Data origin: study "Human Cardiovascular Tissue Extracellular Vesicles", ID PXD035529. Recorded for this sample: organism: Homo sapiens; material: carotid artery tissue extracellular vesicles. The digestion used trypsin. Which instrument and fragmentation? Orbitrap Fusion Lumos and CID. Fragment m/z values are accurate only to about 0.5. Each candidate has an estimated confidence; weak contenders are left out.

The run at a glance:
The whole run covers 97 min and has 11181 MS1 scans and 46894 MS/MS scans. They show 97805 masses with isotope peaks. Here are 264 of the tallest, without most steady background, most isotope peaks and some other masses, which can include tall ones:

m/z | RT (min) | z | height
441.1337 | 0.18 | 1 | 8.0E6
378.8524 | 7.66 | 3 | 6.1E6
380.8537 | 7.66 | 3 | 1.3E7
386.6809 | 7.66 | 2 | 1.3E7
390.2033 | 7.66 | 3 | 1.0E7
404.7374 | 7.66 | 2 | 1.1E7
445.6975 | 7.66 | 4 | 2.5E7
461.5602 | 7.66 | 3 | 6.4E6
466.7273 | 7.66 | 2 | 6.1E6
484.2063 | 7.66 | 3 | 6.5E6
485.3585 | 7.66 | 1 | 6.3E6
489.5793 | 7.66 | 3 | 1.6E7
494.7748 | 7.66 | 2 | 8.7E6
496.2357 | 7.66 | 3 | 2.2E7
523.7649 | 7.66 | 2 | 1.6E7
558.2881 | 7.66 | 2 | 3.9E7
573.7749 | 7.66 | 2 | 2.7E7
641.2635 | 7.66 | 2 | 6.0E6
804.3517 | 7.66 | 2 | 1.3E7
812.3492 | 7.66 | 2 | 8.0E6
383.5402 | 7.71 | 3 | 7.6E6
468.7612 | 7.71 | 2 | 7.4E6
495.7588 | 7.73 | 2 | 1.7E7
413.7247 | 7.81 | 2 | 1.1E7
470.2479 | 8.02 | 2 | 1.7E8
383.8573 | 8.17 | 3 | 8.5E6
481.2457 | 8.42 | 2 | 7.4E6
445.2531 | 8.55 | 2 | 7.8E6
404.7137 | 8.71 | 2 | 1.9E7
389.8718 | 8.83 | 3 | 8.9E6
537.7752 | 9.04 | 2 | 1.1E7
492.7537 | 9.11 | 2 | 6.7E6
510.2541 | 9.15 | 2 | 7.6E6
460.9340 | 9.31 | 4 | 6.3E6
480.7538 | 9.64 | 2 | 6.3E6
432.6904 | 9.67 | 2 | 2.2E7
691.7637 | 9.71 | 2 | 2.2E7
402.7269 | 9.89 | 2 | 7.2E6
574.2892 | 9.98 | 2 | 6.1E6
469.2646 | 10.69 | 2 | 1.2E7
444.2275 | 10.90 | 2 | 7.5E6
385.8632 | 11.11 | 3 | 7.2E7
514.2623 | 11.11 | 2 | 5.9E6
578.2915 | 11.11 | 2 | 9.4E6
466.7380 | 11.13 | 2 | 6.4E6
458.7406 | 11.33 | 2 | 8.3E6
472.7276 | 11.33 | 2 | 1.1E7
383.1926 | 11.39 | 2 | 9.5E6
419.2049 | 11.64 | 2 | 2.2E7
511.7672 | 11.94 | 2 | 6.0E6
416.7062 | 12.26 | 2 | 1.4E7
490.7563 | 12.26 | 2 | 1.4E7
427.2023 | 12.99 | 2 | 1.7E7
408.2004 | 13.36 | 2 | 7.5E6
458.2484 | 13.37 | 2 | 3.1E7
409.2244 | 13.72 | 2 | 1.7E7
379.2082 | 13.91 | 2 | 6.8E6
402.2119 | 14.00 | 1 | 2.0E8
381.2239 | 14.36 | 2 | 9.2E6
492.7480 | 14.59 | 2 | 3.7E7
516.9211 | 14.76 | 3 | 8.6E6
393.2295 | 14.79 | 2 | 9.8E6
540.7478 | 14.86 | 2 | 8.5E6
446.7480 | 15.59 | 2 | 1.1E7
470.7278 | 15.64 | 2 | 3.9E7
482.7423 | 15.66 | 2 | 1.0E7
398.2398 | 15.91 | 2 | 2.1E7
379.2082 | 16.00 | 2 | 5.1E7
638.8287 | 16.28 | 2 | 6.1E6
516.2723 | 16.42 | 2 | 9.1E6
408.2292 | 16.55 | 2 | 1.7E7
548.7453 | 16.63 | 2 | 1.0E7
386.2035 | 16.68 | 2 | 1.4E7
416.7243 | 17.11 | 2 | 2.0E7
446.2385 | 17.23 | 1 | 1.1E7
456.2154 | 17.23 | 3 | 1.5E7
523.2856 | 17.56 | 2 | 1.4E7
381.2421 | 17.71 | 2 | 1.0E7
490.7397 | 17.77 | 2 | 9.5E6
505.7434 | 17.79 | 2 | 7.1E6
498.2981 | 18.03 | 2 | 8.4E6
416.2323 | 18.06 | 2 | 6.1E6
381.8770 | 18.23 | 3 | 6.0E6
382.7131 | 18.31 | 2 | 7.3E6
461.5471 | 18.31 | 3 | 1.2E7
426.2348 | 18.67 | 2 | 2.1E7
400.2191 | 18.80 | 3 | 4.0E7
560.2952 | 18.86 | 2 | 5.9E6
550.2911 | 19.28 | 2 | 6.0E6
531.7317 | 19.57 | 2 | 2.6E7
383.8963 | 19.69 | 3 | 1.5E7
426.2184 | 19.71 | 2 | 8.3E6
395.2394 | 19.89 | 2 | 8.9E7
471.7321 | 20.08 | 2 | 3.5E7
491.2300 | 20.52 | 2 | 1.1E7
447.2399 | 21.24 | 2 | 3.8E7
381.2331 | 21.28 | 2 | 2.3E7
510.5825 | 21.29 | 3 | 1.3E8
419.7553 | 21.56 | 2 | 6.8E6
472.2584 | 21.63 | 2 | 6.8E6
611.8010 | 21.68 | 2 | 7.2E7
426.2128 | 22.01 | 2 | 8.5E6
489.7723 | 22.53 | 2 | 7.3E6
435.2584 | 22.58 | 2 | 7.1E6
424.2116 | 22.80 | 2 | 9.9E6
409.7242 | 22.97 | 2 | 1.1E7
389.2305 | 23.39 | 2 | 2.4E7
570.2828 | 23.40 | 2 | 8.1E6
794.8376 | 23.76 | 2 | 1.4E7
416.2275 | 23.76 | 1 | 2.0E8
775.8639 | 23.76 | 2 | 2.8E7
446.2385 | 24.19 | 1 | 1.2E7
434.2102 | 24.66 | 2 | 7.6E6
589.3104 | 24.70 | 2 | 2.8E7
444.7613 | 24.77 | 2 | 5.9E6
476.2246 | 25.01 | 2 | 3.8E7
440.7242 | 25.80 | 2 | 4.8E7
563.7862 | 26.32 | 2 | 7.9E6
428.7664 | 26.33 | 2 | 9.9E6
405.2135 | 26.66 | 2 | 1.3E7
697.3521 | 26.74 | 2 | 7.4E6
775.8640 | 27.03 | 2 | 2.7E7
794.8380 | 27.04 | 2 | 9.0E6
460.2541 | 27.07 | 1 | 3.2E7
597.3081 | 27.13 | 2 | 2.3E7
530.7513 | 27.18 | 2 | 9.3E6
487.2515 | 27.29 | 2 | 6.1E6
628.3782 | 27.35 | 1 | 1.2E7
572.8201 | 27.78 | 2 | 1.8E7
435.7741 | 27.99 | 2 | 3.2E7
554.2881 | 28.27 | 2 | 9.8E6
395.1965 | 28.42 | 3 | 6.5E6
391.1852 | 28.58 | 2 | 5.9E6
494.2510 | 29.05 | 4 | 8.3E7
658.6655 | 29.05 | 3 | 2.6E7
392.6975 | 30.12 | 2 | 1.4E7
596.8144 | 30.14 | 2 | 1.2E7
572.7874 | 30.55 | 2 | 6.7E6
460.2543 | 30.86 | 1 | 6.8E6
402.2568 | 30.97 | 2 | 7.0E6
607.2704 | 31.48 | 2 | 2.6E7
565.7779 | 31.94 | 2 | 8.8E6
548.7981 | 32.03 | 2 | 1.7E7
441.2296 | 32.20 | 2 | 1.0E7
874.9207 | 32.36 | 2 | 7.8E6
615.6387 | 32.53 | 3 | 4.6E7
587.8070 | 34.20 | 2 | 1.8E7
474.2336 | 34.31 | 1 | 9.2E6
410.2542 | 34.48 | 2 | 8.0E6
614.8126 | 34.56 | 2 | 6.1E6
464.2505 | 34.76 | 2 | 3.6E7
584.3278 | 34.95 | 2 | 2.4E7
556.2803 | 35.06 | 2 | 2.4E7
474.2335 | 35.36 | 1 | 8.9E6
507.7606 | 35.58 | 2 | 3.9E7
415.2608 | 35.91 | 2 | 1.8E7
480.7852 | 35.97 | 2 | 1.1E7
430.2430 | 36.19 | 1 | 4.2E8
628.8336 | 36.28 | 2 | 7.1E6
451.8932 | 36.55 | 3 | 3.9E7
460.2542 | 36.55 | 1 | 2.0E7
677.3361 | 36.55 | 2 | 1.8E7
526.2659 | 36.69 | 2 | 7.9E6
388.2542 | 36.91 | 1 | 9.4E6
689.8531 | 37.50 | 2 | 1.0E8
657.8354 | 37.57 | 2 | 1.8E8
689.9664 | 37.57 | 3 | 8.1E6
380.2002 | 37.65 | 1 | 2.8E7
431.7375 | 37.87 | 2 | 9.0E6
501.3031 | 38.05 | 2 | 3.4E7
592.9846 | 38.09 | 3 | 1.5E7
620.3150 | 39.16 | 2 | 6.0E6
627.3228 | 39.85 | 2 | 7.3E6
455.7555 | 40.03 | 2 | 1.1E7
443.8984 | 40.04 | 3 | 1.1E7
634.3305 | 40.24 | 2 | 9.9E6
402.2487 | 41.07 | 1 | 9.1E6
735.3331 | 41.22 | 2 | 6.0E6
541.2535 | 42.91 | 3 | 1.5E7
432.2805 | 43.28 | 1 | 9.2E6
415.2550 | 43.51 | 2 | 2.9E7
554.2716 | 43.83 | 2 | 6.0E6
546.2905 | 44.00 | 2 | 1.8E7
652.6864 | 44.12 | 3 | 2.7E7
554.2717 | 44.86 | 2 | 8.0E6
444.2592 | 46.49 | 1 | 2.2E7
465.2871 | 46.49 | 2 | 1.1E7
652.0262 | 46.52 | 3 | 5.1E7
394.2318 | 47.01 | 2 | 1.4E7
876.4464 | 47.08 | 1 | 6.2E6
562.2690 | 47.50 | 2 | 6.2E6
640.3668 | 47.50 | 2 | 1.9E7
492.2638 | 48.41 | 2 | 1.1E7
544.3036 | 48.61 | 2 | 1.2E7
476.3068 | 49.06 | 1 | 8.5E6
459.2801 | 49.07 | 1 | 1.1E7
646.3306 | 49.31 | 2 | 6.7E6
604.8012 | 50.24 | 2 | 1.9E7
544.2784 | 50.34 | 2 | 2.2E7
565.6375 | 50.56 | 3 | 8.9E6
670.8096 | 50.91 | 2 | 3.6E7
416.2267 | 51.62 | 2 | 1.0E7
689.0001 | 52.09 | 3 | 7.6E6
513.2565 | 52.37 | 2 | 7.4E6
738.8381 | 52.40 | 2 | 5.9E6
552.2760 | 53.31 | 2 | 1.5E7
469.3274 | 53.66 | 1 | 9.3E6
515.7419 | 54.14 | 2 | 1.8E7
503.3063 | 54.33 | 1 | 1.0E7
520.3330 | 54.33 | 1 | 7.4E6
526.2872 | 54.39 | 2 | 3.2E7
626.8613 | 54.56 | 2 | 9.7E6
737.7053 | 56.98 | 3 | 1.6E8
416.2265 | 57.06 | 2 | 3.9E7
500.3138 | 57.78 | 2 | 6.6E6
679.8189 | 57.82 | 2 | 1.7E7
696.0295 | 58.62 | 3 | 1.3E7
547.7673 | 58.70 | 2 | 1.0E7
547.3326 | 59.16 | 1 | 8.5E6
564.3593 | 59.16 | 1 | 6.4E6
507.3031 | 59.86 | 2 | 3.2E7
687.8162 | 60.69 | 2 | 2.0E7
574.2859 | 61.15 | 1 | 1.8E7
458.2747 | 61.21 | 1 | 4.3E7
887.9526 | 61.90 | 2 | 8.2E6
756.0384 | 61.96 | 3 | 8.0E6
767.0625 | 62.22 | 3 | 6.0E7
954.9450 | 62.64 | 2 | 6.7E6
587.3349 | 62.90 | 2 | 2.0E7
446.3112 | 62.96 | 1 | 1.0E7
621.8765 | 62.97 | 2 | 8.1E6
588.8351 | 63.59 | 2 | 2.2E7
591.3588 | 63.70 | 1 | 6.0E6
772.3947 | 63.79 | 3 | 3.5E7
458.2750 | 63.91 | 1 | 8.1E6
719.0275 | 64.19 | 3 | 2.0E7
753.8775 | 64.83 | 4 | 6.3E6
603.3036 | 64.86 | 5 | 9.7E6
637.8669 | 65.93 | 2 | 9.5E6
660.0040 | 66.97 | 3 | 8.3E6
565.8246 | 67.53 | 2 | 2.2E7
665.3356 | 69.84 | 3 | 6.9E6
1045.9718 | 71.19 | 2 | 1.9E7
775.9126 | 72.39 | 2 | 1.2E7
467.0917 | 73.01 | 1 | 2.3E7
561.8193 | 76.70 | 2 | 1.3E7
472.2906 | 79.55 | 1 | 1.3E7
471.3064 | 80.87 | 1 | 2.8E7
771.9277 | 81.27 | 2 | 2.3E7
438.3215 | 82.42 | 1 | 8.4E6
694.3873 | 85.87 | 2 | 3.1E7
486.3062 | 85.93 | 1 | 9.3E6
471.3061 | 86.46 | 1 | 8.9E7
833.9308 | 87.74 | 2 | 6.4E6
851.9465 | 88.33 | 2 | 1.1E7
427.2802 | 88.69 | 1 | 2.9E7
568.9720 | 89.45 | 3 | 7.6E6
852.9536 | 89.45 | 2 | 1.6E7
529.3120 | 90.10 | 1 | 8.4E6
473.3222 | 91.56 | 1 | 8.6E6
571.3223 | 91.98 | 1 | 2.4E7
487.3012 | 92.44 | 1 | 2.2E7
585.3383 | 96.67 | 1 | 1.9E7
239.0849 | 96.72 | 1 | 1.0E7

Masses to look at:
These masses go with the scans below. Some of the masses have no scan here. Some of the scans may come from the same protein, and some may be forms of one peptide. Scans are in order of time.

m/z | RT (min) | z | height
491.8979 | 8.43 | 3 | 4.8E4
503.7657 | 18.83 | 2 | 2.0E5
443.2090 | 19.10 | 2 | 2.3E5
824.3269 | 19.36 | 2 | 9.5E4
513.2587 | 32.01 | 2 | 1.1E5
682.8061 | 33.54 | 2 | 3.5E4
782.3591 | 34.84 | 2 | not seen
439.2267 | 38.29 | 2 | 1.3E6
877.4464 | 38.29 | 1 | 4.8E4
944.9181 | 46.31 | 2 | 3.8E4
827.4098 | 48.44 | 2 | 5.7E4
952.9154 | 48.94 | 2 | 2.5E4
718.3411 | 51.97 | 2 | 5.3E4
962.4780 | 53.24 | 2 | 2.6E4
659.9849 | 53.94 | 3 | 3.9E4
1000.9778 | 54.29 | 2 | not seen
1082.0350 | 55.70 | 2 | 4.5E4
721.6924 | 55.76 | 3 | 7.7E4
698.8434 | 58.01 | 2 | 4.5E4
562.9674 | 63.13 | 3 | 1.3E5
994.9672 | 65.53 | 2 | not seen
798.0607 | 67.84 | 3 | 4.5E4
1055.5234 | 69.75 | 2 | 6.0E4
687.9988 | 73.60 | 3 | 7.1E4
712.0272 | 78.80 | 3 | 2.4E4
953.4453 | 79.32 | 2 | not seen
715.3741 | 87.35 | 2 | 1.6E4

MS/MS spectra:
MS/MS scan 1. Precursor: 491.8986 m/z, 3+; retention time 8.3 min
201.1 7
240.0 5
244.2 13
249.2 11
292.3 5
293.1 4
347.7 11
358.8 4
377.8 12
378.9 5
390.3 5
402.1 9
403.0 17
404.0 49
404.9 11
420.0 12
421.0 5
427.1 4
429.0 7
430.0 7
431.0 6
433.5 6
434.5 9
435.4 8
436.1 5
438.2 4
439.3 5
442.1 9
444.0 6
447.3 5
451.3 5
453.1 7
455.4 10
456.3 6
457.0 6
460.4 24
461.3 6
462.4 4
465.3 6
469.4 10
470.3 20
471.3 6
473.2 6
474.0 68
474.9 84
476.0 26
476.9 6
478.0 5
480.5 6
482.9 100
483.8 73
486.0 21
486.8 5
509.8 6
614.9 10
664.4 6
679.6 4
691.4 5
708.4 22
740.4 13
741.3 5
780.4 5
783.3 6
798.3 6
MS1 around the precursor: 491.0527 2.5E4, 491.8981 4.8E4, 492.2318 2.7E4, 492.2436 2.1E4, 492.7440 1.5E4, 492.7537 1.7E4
Ranking: no reliable match

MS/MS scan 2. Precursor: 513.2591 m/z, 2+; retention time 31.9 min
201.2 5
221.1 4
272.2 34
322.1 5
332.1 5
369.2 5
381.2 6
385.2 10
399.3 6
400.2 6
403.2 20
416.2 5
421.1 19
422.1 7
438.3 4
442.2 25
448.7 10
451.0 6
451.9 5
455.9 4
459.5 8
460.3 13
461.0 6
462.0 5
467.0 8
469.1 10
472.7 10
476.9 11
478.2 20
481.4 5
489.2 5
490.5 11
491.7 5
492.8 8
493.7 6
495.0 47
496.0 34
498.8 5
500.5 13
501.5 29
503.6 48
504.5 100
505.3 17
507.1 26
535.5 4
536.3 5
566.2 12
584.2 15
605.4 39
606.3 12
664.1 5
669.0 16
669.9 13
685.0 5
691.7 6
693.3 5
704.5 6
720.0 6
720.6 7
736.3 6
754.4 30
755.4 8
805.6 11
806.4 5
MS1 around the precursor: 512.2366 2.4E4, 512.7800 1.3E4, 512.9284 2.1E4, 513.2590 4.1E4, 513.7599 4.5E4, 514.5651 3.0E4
Ranking:
1. GM(diox)TVYGLPR (prob. 85%)
Peak assignments:
y2: 272.2
y3: 385.2
y4: 442.2
y5: 605.4
y6: 704.5
b2: 221.1
b3: 322.1
b4: 421.1
b5: 584.2
b7: 754.4
b5-H2O: 566.2
b7-H2O: 736.3
b4-H2O or y7++: 403.2
p-H2O++: 504.5
b4 M+1: 422.1
y5 M+1: 606.3
b7 M+1: 755.4

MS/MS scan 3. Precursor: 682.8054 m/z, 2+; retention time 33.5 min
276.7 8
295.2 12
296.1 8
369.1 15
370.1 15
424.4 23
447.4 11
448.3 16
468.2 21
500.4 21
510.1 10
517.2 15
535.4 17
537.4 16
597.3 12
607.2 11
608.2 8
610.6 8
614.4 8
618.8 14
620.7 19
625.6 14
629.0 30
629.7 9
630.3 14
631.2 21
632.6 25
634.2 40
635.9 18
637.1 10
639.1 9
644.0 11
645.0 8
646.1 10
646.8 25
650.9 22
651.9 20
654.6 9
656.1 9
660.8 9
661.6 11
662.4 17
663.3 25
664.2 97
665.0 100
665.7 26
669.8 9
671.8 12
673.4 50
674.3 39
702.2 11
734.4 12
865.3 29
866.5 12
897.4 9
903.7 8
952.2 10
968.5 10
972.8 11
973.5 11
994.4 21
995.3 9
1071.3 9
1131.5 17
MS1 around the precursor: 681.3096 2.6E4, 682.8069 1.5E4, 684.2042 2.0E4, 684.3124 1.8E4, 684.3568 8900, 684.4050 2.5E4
Ranking:
1. GAEIEYAM(diox)AYSK (prob. 90%)
Peak assignments:
y4: 468.2
y5: 631.2
y6: 702.2
y7: 865.3
y8: 994.4
y10++: 618.8
b6: 663.3
b7: 734.4
b8: 897.4
b9: 968.5
b10: 1131.5
p-H2O++: 673.4
y7 M+1: 866.5
y8 M+1: 995.3

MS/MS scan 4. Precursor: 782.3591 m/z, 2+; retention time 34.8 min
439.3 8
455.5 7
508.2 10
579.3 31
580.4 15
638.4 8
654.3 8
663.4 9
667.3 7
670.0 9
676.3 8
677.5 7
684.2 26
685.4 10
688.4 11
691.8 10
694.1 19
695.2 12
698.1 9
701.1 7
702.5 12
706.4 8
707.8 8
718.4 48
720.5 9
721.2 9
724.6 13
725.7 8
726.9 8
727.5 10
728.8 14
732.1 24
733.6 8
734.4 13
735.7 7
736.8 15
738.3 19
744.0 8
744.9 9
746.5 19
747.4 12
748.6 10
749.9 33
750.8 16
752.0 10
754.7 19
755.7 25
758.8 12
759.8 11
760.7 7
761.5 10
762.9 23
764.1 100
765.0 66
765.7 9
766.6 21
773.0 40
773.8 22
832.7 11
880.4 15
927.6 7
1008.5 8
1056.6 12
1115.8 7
Ranking:
1. M(diox)YQTQVSDAGLYR (prob. 90%)
Peak assignments:
y4: 508.2
y5: 579.3
y8: 880.4
y9: 1008.5
y12++: 701.1
b5: 684.2
b9: 1056.6
b5-NH3: 667.3
p-H2O++: 773.0
y5 M+1: 580.4
b5 M+1: 685.4

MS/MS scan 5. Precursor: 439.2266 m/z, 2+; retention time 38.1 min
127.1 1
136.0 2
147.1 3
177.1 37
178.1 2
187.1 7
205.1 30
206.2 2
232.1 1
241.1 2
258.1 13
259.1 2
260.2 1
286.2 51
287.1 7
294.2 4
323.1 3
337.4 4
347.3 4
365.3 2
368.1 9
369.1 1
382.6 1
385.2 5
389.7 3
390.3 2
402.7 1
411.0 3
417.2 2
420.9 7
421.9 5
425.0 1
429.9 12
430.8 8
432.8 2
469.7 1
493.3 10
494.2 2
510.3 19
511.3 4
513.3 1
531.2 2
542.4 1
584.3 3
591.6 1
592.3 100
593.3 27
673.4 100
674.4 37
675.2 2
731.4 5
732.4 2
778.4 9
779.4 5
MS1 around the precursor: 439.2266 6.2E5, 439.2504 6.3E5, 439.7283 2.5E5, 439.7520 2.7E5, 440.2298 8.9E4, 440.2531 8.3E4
Ranking:
1. GFYYSLK (prob. 99%)
Peak assignments:
y1: 147.1
y3: 347.3
y4: 510.3
y5: 673.4
y5++: 337.4
y6++: 411.0
b2: 205.1
b3: 368.1
b6: 731.4
y4-NH3: 493.3
b2-H2O: 187.1
a2: 177.1
b3 M+1: 369.1
y4-NH3 M+1: 494.2
y4 M+1: 511.3
y5 M+1: 674.4
b6 M+1: 732.4

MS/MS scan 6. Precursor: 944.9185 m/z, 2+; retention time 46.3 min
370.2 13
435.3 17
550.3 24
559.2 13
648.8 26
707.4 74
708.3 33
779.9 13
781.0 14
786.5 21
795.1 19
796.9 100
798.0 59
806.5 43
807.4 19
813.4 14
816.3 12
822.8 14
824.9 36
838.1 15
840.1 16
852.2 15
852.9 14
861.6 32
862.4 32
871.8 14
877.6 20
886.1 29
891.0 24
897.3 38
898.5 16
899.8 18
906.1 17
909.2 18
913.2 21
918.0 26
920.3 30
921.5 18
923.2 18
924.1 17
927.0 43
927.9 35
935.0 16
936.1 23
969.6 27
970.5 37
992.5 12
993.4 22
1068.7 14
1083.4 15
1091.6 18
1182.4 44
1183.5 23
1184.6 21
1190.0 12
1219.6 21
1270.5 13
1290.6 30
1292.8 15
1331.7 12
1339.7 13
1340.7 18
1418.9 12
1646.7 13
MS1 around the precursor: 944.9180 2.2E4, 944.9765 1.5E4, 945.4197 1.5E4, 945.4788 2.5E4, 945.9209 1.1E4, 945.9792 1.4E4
Ranking:
1. GEDQEM(ox)DVYVSTQFPK (prob. 90%)
Peak assignments:
y6: 707.4
y7: 806.5
y8: 969.6
y9: 1068.7
y14++: 852.2
b5: 559.2
b8: 920.3
b9: 1083.4
b10: 1182.4
p-H2O++: 936.1
y6 M+1: 708.3
y7 M+1: 807.4

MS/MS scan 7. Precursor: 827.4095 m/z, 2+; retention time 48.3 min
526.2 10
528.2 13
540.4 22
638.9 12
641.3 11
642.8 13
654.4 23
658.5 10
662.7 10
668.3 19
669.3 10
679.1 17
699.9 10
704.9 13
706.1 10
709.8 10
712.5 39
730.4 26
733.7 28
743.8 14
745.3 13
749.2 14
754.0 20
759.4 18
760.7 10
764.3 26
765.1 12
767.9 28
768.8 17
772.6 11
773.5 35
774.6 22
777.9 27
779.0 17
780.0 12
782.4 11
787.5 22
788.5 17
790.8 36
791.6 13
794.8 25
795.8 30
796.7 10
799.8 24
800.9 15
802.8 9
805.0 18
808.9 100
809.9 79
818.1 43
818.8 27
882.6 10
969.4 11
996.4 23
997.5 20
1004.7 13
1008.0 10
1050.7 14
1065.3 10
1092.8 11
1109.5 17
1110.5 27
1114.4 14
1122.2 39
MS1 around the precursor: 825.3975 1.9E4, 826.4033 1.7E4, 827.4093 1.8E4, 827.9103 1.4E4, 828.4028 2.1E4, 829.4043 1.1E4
Ranking:
1. DNTTLLTQVQTTM(diox)R (prob. 85%)
Peak assignments:
y4: 540.4
y5: 668.3
y8: 996.4
y9: 1109.5
b6: 658.5
b7: 759.4
b5-NH3: 528.2
b6-NH3: 641.3
p-H2O++: 818.1
y5 M+1: 669.3

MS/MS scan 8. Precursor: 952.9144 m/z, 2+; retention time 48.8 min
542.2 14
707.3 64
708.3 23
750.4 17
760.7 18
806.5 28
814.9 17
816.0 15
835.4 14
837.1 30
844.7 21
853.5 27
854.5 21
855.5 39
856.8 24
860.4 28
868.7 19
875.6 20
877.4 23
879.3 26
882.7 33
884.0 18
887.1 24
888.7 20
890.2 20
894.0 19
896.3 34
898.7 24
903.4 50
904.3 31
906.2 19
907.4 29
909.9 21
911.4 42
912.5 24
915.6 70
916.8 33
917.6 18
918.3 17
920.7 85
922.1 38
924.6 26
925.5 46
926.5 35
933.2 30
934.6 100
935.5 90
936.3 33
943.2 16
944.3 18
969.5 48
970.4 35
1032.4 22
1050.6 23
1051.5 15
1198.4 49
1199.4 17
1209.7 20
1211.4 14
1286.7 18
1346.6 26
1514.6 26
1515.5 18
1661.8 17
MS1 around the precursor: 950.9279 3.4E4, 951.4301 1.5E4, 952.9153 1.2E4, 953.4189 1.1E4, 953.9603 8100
Compared with scan 6, this peptide measures about 15.99 Da heavier. The peaks in common include scan 6's y6, y7 and y8. Shifted by that mass: scan 6's b10 to 1198.4.
Ranking:
1. GEDQEM(diox)DVYVSTQFPK (prob. 90%)
Peak assignments:
y6: 707.3
y7: 806.5
y8: 969.5
y11: 1346.6
y15++: 924.6
b7: 837.1
b10: 1198.4
b13: 1514.6
b14: 1661.8
y9-H2O: 1050.6
b5-NH3: 542.2
b8-H2O: 918.3
y6 M+1: 708.3
y8 M+1: 970.4
b10 M+1: 1199.4
b13 M+1: 1515.5

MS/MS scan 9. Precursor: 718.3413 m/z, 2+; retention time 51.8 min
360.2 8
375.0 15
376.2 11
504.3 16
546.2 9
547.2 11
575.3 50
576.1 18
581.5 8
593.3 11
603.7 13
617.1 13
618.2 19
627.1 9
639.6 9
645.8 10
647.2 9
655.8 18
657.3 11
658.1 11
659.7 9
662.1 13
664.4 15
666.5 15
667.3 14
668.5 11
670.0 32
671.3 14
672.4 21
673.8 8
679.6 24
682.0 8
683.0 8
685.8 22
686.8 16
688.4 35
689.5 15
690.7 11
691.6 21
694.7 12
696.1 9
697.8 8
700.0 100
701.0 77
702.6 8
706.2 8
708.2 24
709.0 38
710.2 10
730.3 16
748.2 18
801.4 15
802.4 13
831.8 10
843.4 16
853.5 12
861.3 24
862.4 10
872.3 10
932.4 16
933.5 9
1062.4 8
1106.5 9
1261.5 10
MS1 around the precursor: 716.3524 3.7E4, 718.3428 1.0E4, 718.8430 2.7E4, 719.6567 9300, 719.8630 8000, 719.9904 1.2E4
Ranking:
1. EAEAM(diox)ALLAEAER (prob. 90%)
Peak assignments:
y4: 504.3
y5: 575.3
y6: 688.4
y7: 801.4
y8: 872.3
y10: 1106.5
y11++: 618.2
b8: 861.3
b9: 932.4
b12: 1261.5
b5-H2O: 546.2
b7-H2O: 730.3
b8-H2O: 843.4
p-H2O++: 709.0
y5 M+1: 576.1
y6 M+1: 689.5
b8 M+1: 862.4
b9 M+1: 933.5

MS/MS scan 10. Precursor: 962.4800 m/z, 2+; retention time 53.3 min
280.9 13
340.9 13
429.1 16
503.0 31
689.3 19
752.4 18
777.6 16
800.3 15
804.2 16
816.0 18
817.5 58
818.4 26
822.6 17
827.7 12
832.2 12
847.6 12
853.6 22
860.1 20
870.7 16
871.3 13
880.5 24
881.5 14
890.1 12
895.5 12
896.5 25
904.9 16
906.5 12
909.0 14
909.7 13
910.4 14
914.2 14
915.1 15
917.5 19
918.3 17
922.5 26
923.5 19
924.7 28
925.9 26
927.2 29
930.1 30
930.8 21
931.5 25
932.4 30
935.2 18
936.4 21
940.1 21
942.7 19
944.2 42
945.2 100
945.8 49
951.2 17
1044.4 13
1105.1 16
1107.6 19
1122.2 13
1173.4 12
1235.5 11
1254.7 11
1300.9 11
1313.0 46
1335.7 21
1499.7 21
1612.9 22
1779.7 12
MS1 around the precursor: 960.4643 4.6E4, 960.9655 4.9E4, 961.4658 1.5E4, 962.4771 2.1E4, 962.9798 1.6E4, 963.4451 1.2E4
Ranking:
1. AIQIM(diox)YQNLQQDGLEK (prob. 85%)
Peak assignments:
y6: 689.3
y7: 817.5
y9: 1044.4
y11: 1335.7
y14++: 870.7
y15++: 927.2
b6: 752.4
b7: 880.5
b9: 1107.6
b10: 1235.5
y7 M+1: 818.4
b7 M+1: 881.5

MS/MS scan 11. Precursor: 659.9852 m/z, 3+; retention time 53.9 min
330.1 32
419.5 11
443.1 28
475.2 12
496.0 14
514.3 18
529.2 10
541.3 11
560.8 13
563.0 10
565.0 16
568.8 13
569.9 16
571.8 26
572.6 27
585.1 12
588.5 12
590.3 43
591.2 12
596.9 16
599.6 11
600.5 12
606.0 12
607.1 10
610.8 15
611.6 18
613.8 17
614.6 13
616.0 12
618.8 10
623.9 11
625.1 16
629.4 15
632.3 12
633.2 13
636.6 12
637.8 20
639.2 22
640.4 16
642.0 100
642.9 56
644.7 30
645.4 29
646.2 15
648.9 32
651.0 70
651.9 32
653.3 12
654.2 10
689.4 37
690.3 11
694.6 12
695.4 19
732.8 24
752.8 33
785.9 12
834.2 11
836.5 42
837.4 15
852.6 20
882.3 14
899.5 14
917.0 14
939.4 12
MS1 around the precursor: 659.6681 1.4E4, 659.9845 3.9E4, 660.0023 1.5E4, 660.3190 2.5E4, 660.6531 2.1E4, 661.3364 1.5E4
Ranking:
1. M(ox)PH(ox)QLFIGGEFVDAEGAK (prob. 25%)
2. M(ox)P(ox)HQLFIGGEFVDAEGAK (prob. 10%)
Peak assignments (best match):
y5: 475.2
y6: 590.3
y7: 689.4
y8: 836.5
y12++: 596.9
b5: 639.2
b7: 899.5
b10++: 571.8
b11++: 645.4
b13++: 752.8
b15++: 852.6
y6 M+1: 591.2
y7 M+1: 690.3
y8 M+1: 837.4

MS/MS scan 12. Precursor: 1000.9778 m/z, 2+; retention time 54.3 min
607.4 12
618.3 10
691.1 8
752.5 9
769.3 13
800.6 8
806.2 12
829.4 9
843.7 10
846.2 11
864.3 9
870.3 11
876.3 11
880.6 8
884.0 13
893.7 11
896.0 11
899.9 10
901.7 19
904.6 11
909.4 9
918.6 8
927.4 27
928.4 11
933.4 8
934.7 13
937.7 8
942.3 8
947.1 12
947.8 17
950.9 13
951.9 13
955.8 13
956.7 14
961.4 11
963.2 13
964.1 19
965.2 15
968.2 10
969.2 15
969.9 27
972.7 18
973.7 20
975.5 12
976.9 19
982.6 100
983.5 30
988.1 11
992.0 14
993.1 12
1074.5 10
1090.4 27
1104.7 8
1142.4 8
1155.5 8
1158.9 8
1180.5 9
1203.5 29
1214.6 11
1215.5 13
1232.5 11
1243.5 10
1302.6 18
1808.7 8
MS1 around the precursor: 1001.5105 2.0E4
Ranking:
1. AIQDGTIVLM(diox)GTYDDGATK (prob. 40%)
Peak assignments:
y7: 769.3
y8: 870.3
y9: 927.4
y10: 1090.4
y11: 1203.5
y12: 1302.6
b10: 1074.5
b12: 1232.5
b12-H2O: 1214.6
b12-NH3: 1215.5
y9-H2O or y17++: 909.4
p-H2O++: 992.0
y9 M+1: 928.4

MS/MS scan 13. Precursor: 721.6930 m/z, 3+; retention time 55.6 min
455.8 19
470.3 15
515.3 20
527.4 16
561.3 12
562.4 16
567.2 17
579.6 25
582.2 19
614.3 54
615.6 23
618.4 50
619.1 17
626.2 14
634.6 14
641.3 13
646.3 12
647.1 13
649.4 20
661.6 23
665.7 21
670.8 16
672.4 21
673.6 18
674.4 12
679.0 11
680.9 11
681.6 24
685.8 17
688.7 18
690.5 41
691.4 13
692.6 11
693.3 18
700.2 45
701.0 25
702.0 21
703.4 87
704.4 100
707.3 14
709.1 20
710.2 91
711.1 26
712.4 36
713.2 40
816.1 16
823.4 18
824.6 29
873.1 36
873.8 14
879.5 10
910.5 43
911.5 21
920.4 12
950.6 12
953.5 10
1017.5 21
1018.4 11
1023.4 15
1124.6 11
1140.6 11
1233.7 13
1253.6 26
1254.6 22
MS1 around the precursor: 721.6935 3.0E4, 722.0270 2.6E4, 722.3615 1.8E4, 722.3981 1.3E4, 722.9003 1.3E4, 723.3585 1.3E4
Ranking:
1. LGTDQPLDQATISLQM(diox)GTNK (prob. 40%)
Peak assignments:
y5: 582.2
y6: 710.2
y7: 823.4
y8: 910.5
y9: 1023.4
y10: 1124.6
b5: 515.3
b11: 1140.6
b12: 1253.6
b13++: 670.8
b16++: 873.1
b7-H2O: 707.3
b12-H2O++: 618.4
y6 M+1: 711.1
y8 M+1: 911.5
b12 M+1: 1254.6

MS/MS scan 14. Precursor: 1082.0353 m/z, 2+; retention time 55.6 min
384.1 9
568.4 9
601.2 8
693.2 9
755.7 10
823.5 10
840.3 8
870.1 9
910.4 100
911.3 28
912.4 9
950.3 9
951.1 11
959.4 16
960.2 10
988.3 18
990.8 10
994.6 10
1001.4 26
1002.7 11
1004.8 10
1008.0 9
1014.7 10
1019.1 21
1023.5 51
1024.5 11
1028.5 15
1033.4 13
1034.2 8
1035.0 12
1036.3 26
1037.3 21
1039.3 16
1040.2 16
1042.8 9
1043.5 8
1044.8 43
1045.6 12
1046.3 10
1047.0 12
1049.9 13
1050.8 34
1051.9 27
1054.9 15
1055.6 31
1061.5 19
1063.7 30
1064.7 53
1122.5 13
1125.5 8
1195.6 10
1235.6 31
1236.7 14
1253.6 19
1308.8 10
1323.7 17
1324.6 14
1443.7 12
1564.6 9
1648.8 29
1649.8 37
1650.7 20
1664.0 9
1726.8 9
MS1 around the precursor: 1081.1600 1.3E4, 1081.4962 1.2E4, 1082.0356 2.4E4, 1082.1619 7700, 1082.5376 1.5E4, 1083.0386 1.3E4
Ranking:
1. LGTDQPLDQATISLQM(diox)GTNK (prob. 35%)
Peak assignments:
y8: 910.4
y9: 1023.5
y11: 1195.6
y12: 1323.7
y15: 1648.8
b8: 840.3
b12: 1253.6
y6-NH3: 693.2
b11-H2O: 1122.5
b12-H2O: 1235.6
b16-H2O: 1726.8
y7 or b8-NH3: 823.5
y8 M+1: 911.3
y9 M+1: 1024.5
b12-H2O M+1: 1236.7
y12 M+1: 1324.6
y15 M+1: 1649.8

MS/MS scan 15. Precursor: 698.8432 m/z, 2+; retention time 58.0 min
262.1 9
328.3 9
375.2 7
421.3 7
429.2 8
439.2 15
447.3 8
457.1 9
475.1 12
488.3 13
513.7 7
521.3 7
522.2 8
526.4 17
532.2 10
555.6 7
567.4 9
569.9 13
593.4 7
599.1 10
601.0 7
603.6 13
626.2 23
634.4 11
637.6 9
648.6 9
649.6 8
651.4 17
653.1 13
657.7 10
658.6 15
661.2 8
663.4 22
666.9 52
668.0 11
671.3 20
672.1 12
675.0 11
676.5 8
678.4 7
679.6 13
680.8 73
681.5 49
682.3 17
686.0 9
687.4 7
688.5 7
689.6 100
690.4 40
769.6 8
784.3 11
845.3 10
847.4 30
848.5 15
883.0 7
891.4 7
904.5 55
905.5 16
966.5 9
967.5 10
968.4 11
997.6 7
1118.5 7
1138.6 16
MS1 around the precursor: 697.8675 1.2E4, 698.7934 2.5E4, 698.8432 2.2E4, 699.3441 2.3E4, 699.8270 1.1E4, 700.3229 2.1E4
Ranking:
1. EESFGP(ox)VM(ox)IISR (prob. 90%)
Peak assignments:
y2: 262.1
y3: 375.2
y4: 488.3
y7: 847.4
y8: 904.5
y9++: 526.4
y10: 1138.6
y10++: 569.9
y11++: 634.4
b4-H2O: 475.1
b5-H2O: 532.2
b8-H2O: 891.4
b10-NH3: 1118.5
a5: 522.2
p-H2O++: 689.6
y7 M+1: 848.5
y8 M+1: 905.5

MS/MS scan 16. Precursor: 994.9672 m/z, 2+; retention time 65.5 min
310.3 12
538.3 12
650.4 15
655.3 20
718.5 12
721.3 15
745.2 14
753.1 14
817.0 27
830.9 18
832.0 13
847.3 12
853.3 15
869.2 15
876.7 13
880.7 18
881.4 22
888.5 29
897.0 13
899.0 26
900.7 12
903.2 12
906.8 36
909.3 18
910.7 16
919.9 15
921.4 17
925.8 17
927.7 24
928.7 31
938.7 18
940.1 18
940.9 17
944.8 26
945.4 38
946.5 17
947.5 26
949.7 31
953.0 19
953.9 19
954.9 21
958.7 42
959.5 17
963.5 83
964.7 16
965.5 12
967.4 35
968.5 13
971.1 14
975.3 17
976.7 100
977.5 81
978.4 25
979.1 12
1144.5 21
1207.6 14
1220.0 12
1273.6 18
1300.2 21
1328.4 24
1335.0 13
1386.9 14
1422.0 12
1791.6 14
Ranking: no peptide assigned

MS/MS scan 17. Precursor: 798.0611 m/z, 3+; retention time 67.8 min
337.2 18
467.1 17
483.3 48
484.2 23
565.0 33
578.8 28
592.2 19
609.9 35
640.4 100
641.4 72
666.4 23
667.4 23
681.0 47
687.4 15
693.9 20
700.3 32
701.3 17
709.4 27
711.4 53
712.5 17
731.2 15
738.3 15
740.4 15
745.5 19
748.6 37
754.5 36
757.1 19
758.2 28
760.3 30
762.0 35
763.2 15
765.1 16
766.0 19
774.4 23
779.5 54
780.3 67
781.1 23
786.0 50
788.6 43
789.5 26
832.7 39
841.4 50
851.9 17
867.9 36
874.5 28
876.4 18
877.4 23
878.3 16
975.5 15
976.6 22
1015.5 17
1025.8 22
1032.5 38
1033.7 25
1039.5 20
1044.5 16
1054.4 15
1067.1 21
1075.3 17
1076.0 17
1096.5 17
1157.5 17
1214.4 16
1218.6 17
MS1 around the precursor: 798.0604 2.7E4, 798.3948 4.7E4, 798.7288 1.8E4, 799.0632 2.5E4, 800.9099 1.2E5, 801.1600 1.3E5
Ranking:
1. LNDGH(ox)FM(ox)PVLGFGTYAPAEVPK (prob. 20%)
2. LNDGHFM(ox)P(ox)VLGFGTYAPAEVPK (prob. 10%)
Peak assignments (best match):
y6: 640.4
y7: 711.4
y8: 874.5
y9: 975.5
y10: 1032.5
b6: 700.3
b10++: 578.8
b12++: 681.0
b13++: 709.4
b15++: 841.4
b16++: 877.4
b20++: 1075.3
y12-H2O: 1218.6
b16-H2O++: 867.9
a9 or y10-NH3: 1015.5
y19++ or b19++: 1025.8
b6 M+1: 701.3
y7 M+1: 712.5
y10 M+1: 1033.7

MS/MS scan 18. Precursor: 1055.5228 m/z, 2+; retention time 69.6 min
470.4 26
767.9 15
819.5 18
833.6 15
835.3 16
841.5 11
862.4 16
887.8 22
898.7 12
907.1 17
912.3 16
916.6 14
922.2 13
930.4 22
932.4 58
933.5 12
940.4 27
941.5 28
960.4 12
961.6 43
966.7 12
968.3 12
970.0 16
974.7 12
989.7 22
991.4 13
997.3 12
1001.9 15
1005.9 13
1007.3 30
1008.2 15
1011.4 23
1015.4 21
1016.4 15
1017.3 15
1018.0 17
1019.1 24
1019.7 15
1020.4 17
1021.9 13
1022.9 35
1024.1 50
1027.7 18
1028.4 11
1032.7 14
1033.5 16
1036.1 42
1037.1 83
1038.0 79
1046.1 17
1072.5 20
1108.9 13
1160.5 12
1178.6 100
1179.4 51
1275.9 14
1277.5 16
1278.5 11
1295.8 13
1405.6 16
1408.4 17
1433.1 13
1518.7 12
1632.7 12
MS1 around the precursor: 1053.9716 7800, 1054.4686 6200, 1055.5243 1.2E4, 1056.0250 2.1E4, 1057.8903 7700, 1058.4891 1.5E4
Ranking:
1. AIDIYEQVGTNAM(diox)DSPLLK (prob. 85%)
Peak assignments:
y4: 470.4
y7: 835.3
y9: 1020.4
y11: 1178.6
y12: 1277.5
y13: 1405.6
y14++: 767.9
b7: 833.6
b8: 932.4
b9: 989.7
y11-H2O: 1160.5
b10-H2O: 1072.5
b8 M+1: 933.5
y11 M+1: 1179.4
y12 M+1: 1278.5

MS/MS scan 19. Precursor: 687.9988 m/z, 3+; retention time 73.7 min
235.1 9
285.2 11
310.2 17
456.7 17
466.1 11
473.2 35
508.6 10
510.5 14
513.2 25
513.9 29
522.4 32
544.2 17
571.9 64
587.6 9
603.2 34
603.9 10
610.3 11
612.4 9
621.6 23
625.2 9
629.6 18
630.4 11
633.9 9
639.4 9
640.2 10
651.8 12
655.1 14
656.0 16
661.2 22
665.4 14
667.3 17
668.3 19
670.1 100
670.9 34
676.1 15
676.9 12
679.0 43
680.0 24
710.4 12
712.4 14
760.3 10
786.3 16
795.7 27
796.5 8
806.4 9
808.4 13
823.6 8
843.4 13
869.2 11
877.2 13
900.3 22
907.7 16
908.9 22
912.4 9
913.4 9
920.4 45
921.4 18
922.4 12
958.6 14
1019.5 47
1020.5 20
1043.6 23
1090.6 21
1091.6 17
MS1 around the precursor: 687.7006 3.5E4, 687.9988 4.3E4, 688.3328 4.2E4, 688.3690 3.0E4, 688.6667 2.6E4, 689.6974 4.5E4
Ranking:
1. RLEDLSESIVNDFAYM(diox)K (prob. 90%)
Peak assignments:
y2: 310.2
y3: 473.2
y4: 544.2
y6: 806.4
y7: 920.4
y8: 1019.5
y8++: 510.5
b7: 843.4
b8++: 466.1
b9: 1043.6
b9++: 522.4
b10++: 571.9
b14++: 795.7
b15++: 877.2
b16++: 958.6
b8-H2O: 912.4
b8-H2O++: 456.7
y10++ or b5-NH3: 610.3
y7 M+1: 921.4
y8 M+1: 1020.5

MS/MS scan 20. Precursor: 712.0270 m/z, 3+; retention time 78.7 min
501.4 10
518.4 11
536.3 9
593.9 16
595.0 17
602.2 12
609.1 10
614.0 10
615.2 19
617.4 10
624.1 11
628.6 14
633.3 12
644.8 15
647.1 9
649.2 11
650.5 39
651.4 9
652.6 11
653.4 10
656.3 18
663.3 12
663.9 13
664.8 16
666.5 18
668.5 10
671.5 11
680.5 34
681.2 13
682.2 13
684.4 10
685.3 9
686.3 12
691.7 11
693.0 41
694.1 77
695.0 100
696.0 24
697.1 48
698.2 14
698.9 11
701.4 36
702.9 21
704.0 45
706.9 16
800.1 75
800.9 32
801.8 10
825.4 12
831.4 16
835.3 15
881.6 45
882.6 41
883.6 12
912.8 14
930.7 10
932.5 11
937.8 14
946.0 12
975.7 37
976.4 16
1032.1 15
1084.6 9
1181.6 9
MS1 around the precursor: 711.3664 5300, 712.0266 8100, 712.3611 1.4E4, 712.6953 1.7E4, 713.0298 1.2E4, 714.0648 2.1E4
Ranking:
1. ADGEYWLGLQNM(ox)H(ox)LLTLK (prob. 35%)
Peak assignments:
y11++: 650.5
y12++: 706.9
y13++: 800.1
y14++: 881.6
y15++: 946.0
y17++: 1032.1
b5: 536.3
b7: 835.3

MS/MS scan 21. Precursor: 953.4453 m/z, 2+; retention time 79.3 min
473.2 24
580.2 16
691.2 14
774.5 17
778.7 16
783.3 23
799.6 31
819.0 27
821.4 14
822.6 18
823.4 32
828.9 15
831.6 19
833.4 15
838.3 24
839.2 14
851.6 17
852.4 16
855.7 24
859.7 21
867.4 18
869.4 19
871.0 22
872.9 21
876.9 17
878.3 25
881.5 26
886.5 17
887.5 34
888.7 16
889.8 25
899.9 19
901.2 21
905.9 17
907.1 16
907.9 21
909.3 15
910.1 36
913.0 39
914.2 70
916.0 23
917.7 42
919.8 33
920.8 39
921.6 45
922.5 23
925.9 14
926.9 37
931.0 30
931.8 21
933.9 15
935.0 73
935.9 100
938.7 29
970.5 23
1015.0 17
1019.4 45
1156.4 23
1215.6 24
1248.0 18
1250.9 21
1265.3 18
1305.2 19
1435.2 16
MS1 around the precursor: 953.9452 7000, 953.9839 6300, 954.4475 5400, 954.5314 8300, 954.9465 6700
Ranking:
1. LEDLSESIVNDFAYM(diox)K (prob. 30%)
Peak assignments:
y3: 473.2
y5: 691.2
y8: 1019.4
b8: 887.5
b11: 1215.6
b8-H2O: 869.4
b8 M+1: 888.7

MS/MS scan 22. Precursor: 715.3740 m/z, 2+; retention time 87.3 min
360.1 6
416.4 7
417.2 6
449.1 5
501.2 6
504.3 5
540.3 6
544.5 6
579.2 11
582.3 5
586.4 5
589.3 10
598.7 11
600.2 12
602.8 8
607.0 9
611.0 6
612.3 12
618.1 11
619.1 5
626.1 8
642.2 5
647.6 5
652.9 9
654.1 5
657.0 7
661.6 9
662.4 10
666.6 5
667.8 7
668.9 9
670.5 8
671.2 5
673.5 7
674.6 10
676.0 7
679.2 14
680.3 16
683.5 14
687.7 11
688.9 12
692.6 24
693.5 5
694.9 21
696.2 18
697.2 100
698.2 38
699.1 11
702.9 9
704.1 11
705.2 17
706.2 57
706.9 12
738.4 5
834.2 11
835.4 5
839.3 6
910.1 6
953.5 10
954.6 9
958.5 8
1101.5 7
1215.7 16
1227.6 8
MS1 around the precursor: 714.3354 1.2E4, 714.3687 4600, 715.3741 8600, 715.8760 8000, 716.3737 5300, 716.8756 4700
Ranking:
1. LTDFNFLM(diox)VLGK (prob. 90%)
Peak assignments:
y4: 416.4
y5: 579.2
y6: 692.6
y8: 953.5
y10: 1215.7
b6: 738.4
a4: 449.1
p-H2O++: 706.2
y6 M+1: 693.5

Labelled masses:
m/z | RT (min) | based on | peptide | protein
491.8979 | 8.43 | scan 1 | unlabelled | -
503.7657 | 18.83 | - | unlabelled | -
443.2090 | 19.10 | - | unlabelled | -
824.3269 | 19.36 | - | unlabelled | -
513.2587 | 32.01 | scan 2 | GM(diox)TVYGLPR | CNN1
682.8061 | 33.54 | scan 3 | GAEIEYAM(diox)AYSK | MYDGF
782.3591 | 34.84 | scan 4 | M(diox)YQTQVSDAGLYR | PTGFRN
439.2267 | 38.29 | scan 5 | GFYYSLK | MFAP4
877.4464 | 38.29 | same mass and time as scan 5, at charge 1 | GFYYSLK | MFAP4
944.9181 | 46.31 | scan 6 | GEDQEM(ox)DVYVSTQFPK | AOX1
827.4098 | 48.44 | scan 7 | DNTTLLTQVQTTM(diox)R | DCTN2
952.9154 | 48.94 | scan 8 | GEDQEM(diox)DVYVSTQFPK | AOX1
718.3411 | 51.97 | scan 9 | EAEAM(diox)ALLAEAER | NAPA
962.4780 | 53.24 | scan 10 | AIQIM(diox)YQNLQQDGLEK | CPQ
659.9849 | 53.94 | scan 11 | M(ox)PH(ox)QLFIGGEFVDAEGAK (only a guess) | ALDH1L1, if the peptide is right
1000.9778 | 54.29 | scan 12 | AIQDGTIVLM(diox)GTYDDGATK (only a guess) | FAM3C, if the peptide is right
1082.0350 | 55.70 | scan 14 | LGTDQPLDQATISLQM(diox)GTNK (only a guess) | CNN1, if the peptide is right
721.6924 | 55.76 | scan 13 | LGTDQPLDQATISLQM(diox)GTNK (only a guess) | CNN1, if the peptide is right
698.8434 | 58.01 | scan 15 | EESFGP(ox)VM(ox)IISR | ALDH1L1
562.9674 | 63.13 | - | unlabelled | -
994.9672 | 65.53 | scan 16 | unlabelled | -
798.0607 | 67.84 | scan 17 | LNDGH(ox)FM(ox)PVLGFGTYAPAEVPK (only a guess) | AKR1C1 (or a close relative), if the peptide is right
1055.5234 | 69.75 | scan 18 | AIDIYEQVGTNAM(diox)DSPLLK | NAPA
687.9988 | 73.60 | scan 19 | RLEDLSESIVNDFAYM(diox)K | TMED10
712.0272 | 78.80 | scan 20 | ADGEYWLGLQNM(ox)H(ox)LLTLK (only a guess) | MFAP4, if the peptide is right
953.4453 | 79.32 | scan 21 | LEDLSESIVNDFAYM(diox)K (only a guess) | TMED10, if the peptide is right
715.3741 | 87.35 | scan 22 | LTDFNFLM(diox)VLGK | PRKCA (or a close relative)

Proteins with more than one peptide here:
- Scans 9 and 18: 2 peptides of Alpha-soluble NSF attachment protein (NAPA, P54920). These scans cover residues 7-19 and 181-199 of its 295 residues.